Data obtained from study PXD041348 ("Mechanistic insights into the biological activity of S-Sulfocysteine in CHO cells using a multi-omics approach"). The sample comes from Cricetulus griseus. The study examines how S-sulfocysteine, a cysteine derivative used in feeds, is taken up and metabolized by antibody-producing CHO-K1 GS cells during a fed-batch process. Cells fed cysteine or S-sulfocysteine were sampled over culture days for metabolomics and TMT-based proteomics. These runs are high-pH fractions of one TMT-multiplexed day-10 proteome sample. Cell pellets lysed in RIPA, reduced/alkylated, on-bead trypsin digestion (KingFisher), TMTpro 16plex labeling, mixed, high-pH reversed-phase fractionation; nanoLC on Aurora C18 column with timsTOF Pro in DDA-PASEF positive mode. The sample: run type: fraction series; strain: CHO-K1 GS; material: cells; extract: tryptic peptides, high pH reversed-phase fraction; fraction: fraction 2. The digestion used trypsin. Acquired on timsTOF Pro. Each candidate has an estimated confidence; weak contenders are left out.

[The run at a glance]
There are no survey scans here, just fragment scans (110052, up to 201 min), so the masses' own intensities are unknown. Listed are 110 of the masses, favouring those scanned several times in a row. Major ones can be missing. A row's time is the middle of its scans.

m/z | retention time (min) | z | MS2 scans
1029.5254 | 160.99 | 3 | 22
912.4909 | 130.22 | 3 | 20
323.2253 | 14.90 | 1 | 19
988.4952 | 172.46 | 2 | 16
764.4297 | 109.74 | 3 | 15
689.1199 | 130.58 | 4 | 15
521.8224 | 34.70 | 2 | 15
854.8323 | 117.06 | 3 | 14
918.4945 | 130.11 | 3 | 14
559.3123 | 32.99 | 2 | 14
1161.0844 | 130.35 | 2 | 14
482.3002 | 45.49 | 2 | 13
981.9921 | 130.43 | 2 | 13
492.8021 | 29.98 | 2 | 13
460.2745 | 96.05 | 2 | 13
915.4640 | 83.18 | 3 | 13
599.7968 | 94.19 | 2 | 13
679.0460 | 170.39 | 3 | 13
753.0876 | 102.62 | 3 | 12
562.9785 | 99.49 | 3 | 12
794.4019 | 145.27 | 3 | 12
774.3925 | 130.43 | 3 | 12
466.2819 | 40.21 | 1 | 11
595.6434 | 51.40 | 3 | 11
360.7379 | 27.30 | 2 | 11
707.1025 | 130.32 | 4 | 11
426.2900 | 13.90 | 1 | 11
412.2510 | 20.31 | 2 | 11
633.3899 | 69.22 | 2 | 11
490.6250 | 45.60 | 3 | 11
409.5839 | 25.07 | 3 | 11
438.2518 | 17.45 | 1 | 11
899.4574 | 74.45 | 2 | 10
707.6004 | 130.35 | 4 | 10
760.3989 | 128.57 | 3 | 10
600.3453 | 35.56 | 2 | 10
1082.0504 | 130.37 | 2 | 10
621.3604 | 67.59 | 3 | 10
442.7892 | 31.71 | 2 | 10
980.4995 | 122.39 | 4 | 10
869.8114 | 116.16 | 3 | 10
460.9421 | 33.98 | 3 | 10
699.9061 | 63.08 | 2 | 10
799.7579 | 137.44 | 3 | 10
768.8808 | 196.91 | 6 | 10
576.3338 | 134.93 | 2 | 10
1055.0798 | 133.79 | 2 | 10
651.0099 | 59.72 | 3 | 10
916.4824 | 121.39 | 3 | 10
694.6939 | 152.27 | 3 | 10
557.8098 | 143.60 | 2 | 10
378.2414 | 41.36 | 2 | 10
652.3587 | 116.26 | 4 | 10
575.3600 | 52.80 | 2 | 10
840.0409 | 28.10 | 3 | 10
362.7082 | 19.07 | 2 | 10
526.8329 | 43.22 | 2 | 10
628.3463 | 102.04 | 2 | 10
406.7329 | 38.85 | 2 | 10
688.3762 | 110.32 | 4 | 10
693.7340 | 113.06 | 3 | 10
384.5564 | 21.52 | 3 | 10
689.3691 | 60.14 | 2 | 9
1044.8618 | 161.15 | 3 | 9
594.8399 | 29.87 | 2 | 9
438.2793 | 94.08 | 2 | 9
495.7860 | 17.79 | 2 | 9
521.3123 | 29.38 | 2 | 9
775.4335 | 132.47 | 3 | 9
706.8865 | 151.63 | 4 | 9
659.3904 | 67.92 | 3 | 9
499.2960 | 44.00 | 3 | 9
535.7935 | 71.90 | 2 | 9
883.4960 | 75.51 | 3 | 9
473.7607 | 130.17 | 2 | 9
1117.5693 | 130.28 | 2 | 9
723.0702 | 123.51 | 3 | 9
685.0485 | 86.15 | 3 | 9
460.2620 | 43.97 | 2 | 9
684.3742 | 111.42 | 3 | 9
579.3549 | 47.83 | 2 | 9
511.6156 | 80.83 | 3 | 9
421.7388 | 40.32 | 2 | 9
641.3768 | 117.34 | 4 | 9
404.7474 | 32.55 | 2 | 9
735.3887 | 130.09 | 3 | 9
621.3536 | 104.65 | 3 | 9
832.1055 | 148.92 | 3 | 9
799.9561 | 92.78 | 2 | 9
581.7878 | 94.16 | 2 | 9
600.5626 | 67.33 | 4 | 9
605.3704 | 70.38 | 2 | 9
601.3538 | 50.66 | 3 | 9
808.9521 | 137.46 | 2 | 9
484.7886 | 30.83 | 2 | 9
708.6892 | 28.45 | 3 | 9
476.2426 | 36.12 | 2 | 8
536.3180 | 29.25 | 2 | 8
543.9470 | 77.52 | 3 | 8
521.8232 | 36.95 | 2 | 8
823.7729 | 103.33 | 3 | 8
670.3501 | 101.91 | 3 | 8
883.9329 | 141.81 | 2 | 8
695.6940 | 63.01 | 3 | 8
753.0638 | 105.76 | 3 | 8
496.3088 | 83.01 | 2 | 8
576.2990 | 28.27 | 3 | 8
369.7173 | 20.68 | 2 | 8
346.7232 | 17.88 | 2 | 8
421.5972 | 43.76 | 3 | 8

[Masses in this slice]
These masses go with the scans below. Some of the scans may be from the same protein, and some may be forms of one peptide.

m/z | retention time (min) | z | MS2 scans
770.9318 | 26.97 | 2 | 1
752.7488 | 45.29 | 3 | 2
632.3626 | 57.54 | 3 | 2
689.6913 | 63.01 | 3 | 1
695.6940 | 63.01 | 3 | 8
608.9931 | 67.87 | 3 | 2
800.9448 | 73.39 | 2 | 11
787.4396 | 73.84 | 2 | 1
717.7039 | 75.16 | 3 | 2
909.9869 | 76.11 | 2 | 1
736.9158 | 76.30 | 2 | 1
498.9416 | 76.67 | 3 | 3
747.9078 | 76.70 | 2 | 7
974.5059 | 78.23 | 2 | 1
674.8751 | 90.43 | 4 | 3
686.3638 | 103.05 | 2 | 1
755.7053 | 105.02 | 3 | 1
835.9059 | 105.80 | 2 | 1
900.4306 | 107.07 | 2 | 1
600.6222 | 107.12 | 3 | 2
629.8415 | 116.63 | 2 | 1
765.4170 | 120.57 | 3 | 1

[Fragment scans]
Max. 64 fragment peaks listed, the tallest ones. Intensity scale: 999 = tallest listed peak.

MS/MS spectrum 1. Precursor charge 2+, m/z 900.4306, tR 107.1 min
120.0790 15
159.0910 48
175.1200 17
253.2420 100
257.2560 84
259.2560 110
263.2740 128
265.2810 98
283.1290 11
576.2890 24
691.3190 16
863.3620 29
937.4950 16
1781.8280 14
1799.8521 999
Peaks accounted for:
120.0790 imm(F)
159.0910 imm(W)
175.1200 y1
576.2890 y4
691.3190 y5
863.3620 y7
937.4950 b5
1799.8521 precursor
Sequence: (tmtpro)-EQFLDGDDWTNR
Est. probability: 90%

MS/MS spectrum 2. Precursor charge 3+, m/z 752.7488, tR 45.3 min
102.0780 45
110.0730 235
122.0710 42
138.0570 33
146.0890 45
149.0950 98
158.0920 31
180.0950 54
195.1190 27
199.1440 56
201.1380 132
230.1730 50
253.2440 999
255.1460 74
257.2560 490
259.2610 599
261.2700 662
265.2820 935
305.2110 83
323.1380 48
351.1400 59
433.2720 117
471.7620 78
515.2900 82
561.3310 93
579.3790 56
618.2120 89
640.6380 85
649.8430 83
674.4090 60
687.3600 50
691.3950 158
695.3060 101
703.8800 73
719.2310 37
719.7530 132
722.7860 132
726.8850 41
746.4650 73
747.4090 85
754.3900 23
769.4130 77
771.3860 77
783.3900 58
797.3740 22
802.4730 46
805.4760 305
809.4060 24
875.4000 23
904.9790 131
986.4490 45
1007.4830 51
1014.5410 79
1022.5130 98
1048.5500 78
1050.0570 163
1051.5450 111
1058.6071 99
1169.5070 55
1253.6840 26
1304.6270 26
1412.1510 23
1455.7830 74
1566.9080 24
Peaks accounted for:
110.0730 imm(H)
433.2720 b1
471.7620 y5^2
561.3310 b2
579.3790 y2
674.4090 b3
691.3950 y3-NH3
783.3900 y10-NH3^2
802.4730 b4
805.4760 y4
1058.6071 b6
Sequence: (tmtpro)-QQLQQQQQHPEQK(tmtpro)
Est. probability: 99%

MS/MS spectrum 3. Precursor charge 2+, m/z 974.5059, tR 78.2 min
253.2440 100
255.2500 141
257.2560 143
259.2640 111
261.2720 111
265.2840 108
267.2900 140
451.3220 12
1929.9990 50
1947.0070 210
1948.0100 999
Peaks accounted for:
451.3220 y1
1948.0100 precursor
Sequence: (tmtpro)-EQNIDC(cam)GGGYVK(tmtpro)
Est. probability: 60%

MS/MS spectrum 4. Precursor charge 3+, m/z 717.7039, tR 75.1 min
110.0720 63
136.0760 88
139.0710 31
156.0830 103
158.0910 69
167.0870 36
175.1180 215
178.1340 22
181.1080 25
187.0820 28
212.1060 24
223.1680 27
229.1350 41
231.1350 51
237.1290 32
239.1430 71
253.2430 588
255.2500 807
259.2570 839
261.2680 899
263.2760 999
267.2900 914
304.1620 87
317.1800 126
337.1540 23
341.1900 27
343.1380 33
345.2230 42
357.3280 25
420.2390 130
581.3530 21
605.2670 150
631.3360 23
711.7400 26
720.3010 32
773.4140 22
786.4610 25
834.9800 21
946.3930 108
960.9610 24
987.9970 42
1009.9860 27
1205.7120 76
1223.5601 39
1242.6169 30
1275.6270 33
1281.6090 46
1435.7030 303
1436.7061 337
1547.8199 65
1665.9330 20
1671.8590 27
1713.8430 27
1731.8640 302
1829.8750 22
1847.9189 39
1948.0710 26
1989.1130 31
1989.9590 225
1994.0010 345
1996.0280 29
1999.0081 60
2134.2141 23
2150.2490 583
Peaks accounted for:
158.0910 y1-NH3
175.1180 y1
304.1620 y2
420.2390 b1
605.2670 y4
631.3360 b3
720.3010 y5
773.4140 b5
946.3930 y7
1205.7120 b6
1713.8430 y12-H2O
1731.8640 y12
1847.9189 b11
Sequence: (tmtpro)-DPNAAK(tmtpro)PEDWDER
Est. probability: 90%

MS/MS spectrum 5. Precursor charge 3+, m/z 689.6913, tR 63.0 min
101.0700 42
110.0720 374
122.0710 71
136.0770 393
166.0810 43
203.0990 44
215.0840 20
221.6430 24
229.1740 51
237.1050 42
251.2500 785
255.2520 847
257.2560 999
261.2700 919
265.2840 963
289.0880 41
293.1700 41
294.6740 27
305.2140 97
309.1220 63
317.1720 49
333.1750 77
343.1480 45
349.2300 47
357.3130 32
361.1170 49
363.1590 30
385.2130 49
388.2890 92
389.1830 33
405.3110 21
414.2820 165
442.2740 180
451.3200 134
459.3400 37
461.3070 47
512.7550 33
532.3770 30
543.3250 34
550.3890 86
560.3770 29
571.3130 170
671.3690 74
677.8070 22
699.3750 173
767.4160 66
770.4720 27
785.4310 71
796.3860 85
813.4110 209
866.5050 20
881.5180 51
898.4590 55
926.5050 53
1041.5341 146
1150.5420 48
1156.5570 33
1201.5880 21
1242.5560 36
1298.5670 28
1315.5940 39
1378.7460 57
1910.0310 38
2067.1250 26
Peaks accounted for: no assignments
Sequence: unknown

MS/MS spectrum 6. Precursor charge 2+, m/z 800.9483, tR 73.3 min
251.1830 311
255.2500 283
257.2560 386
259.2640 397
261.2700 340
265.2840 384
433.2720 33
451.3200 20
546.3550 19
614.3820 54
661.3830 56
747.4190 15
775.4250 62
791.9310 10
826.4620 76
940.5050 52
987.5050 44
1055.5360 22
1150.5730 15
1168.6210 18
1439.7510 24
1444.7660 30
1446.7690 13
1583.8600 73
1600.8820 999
Peaks accounted for:
433.2720 b1
451.3200 y1
546.3550 b2
614.3820 y2
661.3830 b3
775.4250 b4
791.9310 precursor-H2O^2
826.4620 y4
940.5050 y5
987.5050 b6
1055.5360 y6
1150.5730 b7
1168.6210 y7
1600.8820 precursor
Sequence: (tmtpro)-QIDNPDYK(tmtpro)
Est. probability: 90%

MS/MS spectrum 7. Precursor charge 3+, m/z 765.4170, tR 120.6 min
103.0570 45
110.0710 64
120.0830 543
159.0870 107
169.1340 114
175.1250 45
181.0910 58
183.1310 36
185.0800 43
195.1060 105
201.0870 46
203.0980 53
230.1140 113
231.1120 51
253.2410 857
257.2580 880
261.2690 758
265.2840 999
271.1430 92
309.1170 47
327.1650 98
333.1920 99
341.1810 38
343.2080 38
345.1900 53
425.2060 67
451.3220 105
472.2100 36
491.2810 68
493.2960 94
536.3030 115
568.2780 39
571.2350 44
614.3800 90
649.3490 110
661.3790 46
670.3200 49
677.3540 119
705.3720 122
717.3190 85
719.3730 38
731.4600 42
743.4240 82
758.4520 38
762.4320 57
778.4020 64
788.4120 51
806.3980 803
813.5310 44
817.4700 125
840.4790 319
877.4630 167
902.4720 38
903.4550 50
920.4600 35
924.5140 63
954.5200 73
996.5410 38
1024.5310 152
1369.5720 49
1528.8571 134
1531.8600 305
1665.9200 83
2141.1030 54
Peaks accounted for:
451.3220 y1
491.2810 b2
614.3800 y2
677.3540 b3
743.4240 y3
778.4020 a4
806.3980 b4
840.4790 y4
902.4720 y12^2
903.4550 b5
954.5200 y5
Sequence: (tmtpro)-GEWEPPVIQNPEYK(tmtpro)
Est. probability: 99%

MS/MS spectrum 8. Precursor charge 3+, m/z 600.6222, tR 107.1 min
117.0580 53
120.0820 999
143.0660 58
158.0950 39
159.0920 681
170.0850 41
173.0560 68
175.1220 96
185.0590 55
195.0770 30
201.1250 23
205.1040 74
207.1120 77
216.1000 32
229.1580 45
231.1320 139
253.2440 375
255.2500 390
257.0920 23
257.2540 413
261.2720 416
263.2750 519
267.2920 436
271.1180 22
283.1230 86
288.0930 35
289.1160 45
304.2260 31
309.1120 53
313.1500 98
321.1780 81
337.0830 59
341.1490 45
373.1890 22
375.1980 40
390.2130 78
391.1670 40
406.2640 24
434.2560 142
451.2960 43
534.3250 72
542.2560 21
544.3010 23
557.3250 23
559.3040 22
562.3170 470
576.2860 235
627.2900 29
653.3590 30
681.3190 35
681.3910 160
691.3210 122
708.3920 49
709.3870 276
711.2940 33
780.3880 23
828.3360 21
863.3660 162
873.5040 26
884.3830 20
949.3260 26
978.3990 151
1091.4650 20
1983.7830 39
Same neutral mass as scan 1, in a different charge state and at about the same time. Recurring here: that scan's y1, y4, y5 and y7.
Peaks accounted for:
120.0820 imm(F)
158.0950 y1-NH3
159.0920 imm(W)
173.0560 int(DG)
175.1220 y1
216.1000 int(TN)
373.1890 y3-NH3
390.2130 y3
406.2640 a1
434.2560 b1
534.3250 a2
544.3010 b2-H2O
562.3170 b2
576.2860 y4
681.3910 a3
691.3210 y5
709.3870 b3
863.3660 y7
978.3990 y8
1091.4650 y9
Sequence: (tmtpro)-EQFLDGDDWTNR
Est. probability: 99%

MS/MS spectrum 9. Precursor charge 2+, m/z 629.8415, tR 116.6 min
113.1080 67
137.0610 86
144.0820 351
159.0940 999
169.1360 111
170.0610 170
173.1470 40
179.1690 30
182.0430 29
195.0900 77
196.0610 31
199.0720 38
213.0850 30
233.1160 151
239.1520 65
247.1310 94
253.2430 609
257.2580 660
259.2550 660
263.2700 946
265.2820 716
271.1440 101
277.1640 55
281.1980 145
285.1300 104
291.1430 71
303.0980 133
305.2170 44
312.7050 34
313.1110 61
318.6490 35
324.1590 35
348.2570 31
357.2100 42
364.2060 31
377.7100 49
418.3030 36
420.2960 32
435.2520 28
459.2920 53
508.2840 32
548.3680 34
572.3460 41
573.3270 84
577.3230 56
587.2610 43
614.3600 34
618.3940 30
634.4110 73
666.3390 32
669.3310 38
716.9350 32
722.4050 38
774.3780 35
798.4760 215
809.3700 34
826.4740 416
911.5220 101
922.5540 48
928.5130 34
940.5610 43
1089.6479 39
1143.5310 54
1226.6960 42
Peaks accounted for: no assignments
Sequence: unknown

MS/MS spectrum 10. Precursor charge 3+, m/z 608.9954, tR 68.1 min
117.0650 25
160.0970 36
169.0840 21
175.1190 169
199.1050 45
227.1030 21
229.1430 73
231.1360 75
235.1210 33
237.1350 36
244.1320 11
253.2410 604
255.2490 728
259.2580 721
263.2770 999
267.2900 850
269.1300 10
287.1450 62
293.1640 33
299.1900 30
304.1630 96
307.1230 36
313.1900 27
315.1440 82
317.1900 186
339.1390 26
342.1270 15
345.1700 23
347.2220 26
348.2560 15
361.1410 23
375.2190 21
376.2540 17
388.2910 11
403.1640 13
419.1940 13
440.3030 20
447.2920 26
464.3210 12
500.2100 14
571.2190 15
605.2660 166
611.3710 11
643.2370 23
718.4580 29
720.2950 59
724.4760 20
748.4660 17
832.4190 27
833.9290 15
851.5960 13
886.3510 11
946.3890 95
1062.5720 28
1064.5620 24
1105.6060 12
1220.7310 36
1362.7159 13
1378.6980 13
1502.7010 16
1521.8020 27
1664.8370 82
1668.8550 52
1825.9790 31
Compared with scan 4, this peptide measures about 326.13 Da lighter. Shared peaks include scan 4's y1, y2, y4, y5 and y7. Shifted by that mass: that scan's b5 to 447.2920 (b2 here), b11 to 1521.8020 (b8 here).
Peaks accounted for:
175.1190 y1
304.1630 y2
348.2560 a1
376.2540 b1
419.1940 y3
440.3030 b3^2
447.2920 b2
605.2660 y4
720.2950 y5
851.5960 a3
946.3890 y7
1220.7310 b6
1378.6980 y8
1521.8020 b8
Sequence: (tmtpro)-AAK(tmtpro)PEDWDER
Est. probability: 90%

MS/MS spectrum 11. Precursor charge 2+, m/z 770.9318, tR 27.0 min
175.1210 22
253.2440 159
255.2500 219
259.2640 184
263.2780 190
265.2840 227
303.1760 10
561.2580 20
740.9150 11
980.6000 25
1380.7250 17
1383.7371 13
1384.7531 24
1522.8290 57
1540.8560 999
Peaks accounted for:
175.1210 y1
303.1760 y2
561.2580 y4
980.6000 b3
1540.8560 precursor
Sequence: (tmtpro)-K(tmtpro)QDEEQR
Est. probability: 60%

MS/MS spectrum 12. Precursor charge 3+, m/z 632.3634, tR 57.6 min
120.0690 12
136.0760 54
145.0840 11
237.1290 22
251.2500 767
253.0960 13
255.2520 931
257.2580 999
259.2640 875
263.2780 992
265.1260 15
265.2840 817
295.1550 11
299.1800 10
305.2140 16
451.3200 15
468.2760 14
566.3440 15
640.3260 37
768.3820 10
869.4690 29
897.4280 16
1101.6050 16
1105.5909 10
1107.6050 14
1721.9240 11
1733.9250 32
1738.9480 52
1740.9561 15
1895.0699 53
Peaks accounted for:
136.0760 imm(Y)
305.2140 whole tag
451.3200 y1
468.2760 b1
566.3440 y2
640.3260 b3
768.3820 b4
897.4280 b5
1895.0699 precursor
Sequence: (tmtpro)-YGDQEK(tmtpro)DK(tmtpro)
Est. probability: 90%

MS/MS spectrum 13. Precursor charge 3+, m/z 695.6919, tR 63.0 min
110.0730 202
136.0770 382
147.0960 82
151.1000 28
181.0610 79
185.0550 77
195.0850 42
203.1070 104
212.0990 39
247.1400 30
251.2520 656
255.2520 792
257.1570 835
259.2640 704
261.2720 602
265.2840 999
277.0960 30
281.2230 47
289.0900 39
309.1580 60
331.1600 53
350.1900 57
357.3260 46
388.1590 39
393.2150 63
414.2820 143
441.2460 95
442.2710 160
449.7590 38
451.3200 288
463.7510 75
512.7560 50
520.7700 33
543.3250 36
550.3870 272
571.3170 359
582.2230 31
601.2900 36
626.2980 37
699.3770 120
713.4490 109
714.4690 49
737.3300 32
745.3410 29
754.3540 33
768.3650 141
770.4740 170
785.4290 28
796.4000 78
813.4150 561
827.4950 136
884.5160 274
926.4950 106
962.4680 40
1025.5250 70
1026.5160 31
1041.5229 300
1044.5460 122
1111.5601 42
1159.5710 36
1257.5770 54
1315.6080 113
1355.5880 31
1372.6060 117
Peaks accounted for:
110.0730 imm(H)
136.0770 imm(Y)
350.1900 b3^2
414.2820 a1
442.2710 b1
451.3200 y1
463.7510 b5^2
512.7560 b6-NH3^2
543.3250 a2
550.3870 y2
571.3170 b2
601.2900 b7^2
699.3770 b3
713.4490 y3
770.4740 y4
796.4000 b4-NH3
813.4150 b4
827.4950 y5
884.5160 y6
926.4950 b5
1041.5229 b6
1044.5460 y7
1159.5710 y8
1315.6080 b9
1355.5880 b10-NH3
1372.6060 b10
Sequence: (tmtpro)-HEQNIDC(cam)GGGYVK(tmtpro)
Est. probability: 99%

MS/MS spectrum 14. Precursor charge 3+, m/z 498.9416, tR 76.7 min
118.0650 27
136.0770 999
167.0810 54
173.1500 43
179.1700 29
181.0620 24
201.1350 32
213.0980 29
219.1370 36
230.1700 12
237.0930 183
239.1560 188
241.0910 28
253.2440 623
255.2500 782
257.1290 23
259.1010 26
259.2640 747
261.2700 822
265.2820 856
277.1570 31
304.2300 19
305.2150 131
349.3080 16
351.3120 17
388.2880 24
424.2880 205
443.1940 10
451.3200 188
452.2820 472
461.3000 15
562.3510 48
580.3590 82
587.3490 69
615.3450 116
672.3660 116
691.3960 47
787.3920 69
Peaks accounted for:
136.0770 imm(Y)
305.2150 whole tag
424.2880 a1
451.3200 y1
452.2820 b1
562.3510 y2-H2O
580.3590 y2
587.3490 a2
615.3450 b2
672.3660 b3
691.3960 y3-NH3
787.3920 b4
Sequence: (tmtpro)-FYGDQEK(tmtpro)
Est. probability: 99%

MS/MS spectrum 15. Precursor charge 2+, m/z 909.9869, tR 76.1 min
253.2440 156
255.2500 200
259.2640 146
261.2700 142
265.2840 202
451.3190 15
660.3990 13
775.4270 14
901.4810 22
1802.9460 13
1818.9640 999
Relative to scan 13, this peptide measures about 266.09 Da lighter. Recurring here: scan 13's y1. Moved by the same mass: scan 13's b5 to 660.3990 (b3 here), b6 to 775.4270 (b4 here).
Peaks accounted for:
451.3190 y1
660.3990 b3
775.4270 b4
901.4810 precursor-NH3^2
1818.9640 precursor
Sequence: (tmtpro)-QNIDC(cam)GGGYVK(tmtpro)
Est. probability: 90%

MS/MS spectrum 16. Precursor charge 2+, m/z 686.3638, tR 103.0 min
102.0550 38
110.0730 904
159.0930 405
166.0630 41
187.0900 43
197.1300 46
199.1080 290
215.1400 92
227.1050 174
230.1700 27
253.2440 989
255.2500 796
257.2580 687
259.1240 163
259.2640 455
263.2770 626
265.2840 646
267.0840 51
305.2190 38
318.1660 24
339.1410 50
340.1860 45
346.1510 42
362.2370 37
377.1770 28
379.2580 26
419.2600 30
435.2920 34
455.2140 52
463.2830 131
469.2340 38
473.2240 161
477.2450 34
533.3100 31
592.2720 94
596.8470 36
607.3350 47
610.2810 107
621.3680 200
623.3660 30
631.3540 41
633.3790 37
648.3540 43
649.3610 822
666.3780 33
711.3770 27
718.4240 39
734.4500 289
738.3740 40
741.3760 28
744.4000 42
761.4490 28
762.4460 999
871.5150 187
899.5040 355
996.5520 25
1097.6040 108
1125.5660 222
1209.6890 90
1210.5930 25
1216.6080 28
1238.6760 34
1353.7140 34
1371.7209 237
Peaks accounted for:
102.0550 imm(E)
110.0730 imm(H)
159.0930 imm(W)
340.1860 int(PEI)
362.2370 b1
435.2920 a2
455.2140 y4-H2O
463.2830 b2
473.2240 y4
477.2450 int(IHPE)
592.2720 y5-H2O
610.2810 y5
621.3680 a3
631.3540 b3-H2O
649.3610 b3
734.4500 a4
762.4460 b4
871.5150 a5
899.5040 b5
996.5520 b6
1238.6760 b8
1371.7209 precursor
Sequence: (tmtpro)-GTWIHPEID
Est. probability: 99%

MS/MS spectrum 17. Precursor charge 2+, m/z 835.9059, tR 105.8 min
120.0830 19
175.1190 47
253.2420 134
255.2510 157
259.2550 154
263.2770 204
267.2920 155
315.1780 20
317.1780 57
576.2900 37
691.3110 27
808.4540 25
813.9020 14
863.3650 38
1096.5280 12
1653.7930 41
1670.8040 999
Against scan 8, this peptide measures about 129.05 Da lighter. Shared peaks include scan 8's y1, y4, y5 and y7.
Peaks accounted for:
120.0830 imm(F)
175.1190 y1
576.2900 y4
691.3110 y5
808.4540 b4
863.3650 y7
1670.8040 precursor
Sequence: (tmtpro)-QFLDGDDWTNR
Est. probability: 90%

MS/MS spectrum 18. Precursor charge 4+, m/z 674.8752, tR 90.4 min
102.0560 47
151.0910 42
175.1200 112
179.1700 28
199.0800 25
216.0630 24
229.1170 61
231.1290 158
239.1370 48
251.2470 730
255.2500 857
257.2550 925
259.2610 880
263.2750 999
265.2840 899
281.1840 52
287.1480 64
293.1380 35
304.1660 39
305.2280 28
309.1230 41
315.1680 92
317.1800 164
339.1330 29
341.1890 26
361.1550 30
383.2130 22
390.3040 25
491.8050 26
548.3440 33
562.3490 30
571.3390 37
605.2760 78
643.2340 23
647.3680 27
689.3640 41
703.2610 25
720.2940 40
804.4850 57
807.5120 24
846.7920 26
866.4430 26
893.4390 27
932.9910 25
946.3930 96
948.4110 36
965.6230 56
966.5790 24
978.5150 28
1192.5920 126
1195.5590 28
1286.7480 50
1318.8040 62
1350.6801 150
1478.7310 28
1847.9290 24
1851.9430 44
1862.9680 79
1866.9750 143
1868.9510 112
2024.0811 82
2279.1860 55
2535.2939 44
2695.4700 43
Compared with scan 4, the neutral mass is about 545.38 Da heavier. The peaks in common include that scan's y1, y2, y4, y5 and y7. Moved by the same mass: that scan's b1 to 965.6230 (b3 here), b5 to 1318.8040 (b7 here).
Peaks accounted for:
102.0560 imm(E)
175.1200 y1
304.1660 y2
390.3040 a1
605.2760 y4
703.2610 y5-NH3
720.2940 y5
866.4430 y12^2
946.3930 y7
965.6230 b3
1318.8040 b7
2279.1860 y14
Sequence: (tmtpro)-IK(tmtpro)DPNAAK(tmtpro)PEDWDER
Est. probability: 90%

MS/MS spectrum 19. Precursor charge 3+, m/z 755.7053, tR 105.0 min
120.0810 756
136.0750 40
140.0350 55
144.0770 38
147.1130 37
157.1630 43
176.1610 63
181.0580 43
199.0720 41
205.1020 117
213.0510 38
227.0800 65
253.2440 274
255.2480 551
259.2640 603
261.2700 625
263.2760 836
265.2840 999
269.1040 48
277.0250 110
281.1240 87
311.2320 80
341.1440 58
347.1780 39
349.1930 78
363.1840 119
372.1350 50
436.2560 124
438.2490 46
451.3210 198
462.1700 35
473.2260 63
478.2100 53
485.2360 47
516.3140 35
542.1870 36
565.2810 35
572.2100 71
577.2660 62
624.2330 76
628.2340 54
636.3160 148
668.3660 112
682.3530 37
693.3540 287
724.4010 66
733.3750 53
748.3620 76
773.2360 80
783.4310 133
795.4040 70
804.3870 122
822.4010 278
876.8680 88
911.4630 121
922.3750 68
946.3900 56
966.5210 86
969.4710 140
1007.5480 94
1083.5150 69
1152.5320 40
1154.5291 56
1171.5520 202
Peaks accounted for:
120.0810 imm(F)
436.2560 b1
451.3210 y1
668.3660 y3
693.3540 b4
804.3870 b5-H2O
822.4010 b5
911.4630 y5
969.4710 b6
1083.5150 b7
1152.5320 b8-H2O
Sequence: (tmtpro)-MAEGEFNSLAENGC(cam)K(tmtpro)
Est. probability: 99%

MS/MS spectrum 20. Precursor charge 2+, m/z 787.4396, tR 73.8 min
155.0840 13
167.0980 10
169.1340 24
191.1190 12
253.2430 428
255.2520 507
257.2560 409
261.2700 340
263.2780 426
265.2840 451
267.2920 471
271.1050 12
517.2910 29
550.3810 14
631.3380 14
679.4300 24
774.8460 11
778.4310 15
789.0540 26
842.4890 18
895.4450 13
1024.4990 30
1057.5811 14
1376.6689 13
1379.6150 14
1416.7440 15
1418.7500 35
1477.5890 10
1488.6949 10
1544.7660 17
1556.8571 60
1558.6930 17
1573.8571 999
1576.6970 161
Peaks accounted for:
517.2910 b2
550.3810 y2
631.3380 b3
679.4300 y3
778.4310 precursor-H2O^2
842.4890 y4
895.4450 b5
1024.4990 b6
1057.5811 y6
1573.8571 precursor
Sequence: (tmtpro)-PDNTYEVK(tmtpro)
Est. probability: 80%

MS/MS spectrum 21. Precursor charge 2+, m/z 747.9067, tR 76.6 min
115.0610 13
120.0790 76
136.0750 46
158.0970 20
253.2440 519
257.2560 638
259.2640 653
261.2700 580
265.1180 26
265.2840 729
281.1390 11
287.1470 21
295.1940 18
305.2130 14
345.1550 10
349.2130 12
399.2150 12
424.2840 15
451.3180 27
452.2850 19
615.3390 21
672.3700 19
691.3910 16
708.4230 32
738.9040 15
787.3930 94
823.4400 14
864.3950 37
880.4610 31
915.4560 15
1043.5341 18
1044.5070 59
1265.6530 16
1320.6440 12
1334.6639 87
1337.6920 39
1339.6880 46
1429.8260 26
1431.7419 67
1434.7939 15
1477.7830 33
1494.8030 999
The same neutral mass as scan 14, in a different charge state and at about the same time. The peaks in common include scan 14's b1, b2, b3, b4 and y1.
Peaks accounted for:
120.0790 imm(F)
136.0750 imm(Y)
305.2130 whole tag
424.2840 a1
451.3180 y1
452.2850 b1
615.3390 b2
672.3700 b3
691.3910 y3-NH3
708.4230 y3
738.9040 precursor-H2O^2
787.3930 b4
823.4400 y4
880.4610 y5
915.4560 b5
1043.5341 y6
1044.5070 b6
1494.8030 precursor
Sequence: (tmtpro)-FYGDQEK(tmtpro)
Est. probability: 90%

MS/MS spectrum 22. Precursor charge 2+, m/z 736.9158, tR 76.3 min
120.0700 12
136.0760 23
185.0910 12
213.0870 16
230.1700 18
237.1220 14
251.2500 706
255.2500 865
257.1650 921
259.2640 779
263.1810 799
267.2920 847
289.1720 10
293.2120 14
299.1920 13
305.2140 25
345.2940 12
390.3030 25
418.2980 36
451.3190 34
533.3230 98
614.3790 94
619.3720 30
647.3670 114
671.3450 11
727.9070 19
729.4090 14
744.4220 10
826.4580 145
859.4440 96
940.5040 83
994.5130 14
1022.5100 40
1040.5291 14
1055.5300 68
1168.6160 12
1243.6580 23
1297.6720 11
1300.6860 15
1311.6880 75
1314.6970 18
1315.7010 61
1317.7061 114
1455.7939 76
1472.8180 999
Compared with scan 6, the neutral mass is about 128.07 Da lighter. Recurring here: scan 6's y1, y2, y4, y5 and y6. Shifted by that mass: scan 6's b2 to 418.2980 (b1 here), b3 to 533.3230 (b2 here), b4 to 647.3670 (b3 here), b6 to 859.4440 (b5 here), b7 to 1022.5100 (b6 here).
Peaks accounted for:
136.0760 imm(Y)
305.2140 whole tag
390.3030 a1
418.2980 b1
451.3190 y1
533.3230 b2
614.3790 y2
619.3720 a3
647.3670 b3
727.9070 precursor-H2O^2
729.4090 y3
744.4220 b4
826.4580 y4
859.4440 b5
940.5040 y5
994.5130 a6
1022.5100 b6
1055.5300 y6
1472.8180 precursor
Sequence: (tmtpro)-IDNPDYK(tmtpro)
Est. probability: 90%

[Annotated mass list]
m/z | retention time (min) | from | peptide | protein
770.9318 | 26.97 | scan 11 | (tmtpro)-K(tmtpro)QDEEQR (uncertain) | CALR, if the peptide is right
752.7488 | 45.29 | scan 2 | (tmtpro)-QQLQQQQQHPEQK(tmtpro) | Setd1a
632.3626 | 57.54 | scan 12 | (tmtpro)-YGDQEK(tmtpro)DK(tmtpro) | CALR
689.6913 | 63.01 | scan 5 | unknown | -
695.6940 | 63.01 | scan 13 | (tmtpro)-HEQNIDC(cam)GGGYVK(tmtpro) | CALR
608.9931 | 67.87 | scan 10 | (tmtpro)-AAK(tmtpro)PEDWDER | CALR
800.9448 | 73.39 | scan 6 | (tmtpro)-QIDNPDYK(tmtpro) | CALR
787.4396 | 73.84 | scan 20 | (tmtpro)-PDNTYEVK(tmtpro) (uncertain) | CALR, if the peptide is right
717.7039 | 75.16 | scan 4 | (tmtpro)-DPNAAK(tmtpro)PEDWDER | a variant or close relative of CALR
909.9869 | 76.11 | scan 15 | (tmtpro)-QNIDC(cam)GGGYVK(tmtpro) | CALR
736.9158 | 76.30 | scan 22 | (tmtpro)-IDNPDYK(tmtpro) | CALR
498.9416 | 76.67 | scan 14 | (tmtpro)-FYGDQEK(tmtpro) | CALR
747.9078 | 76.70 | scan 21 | (tmtpro)-FYGDQEK(tmtpro) | CALR
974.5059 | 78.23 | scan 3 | (tmtpro)-EQNIDC(cam)GGGYVK(tmtpro) (uncertain) | CALR, if the peptide is right
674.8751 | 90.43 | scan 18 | (tmtpro)-IK(tmtpro)DPNAAK(tmtpro)PEDWDER | a variant or close relative of CALR
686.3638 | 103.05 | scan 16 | (tmtpro)-GTWIHPEID | CALR
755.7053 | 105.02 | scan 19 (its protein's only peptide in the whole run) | (tmtpro)-MAEGEFNSLAENGC(cam)K(tmtpro) | Alpha-tectorin (G3I8K2) (rests on one peptide)
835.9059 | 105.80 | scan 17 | (tmtpro)-QFLDGDDWTNR | CALR
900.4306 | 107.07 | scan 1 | (tmtpro)-EQFLDGDDWTNR | CALR
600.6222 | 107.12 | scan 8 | (tmtpro)-EQFLDGDDWTNR | CALR
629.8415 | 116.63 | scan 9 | unknown | -
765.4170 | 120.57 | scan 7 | (tmtpro)-GEWEPPVIQNPEYK(tmtpro) | CALR

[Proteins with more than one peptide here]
- Scans 1, 4, 6, 7, 8, 10, 12, 13, 14, 15, 16, 17, 18, 21 and 22: 13 peptides of Calreticulin (CALR, Q8K3H7) or of its close relatives. Scans 3, 11 and 20 may belong here too.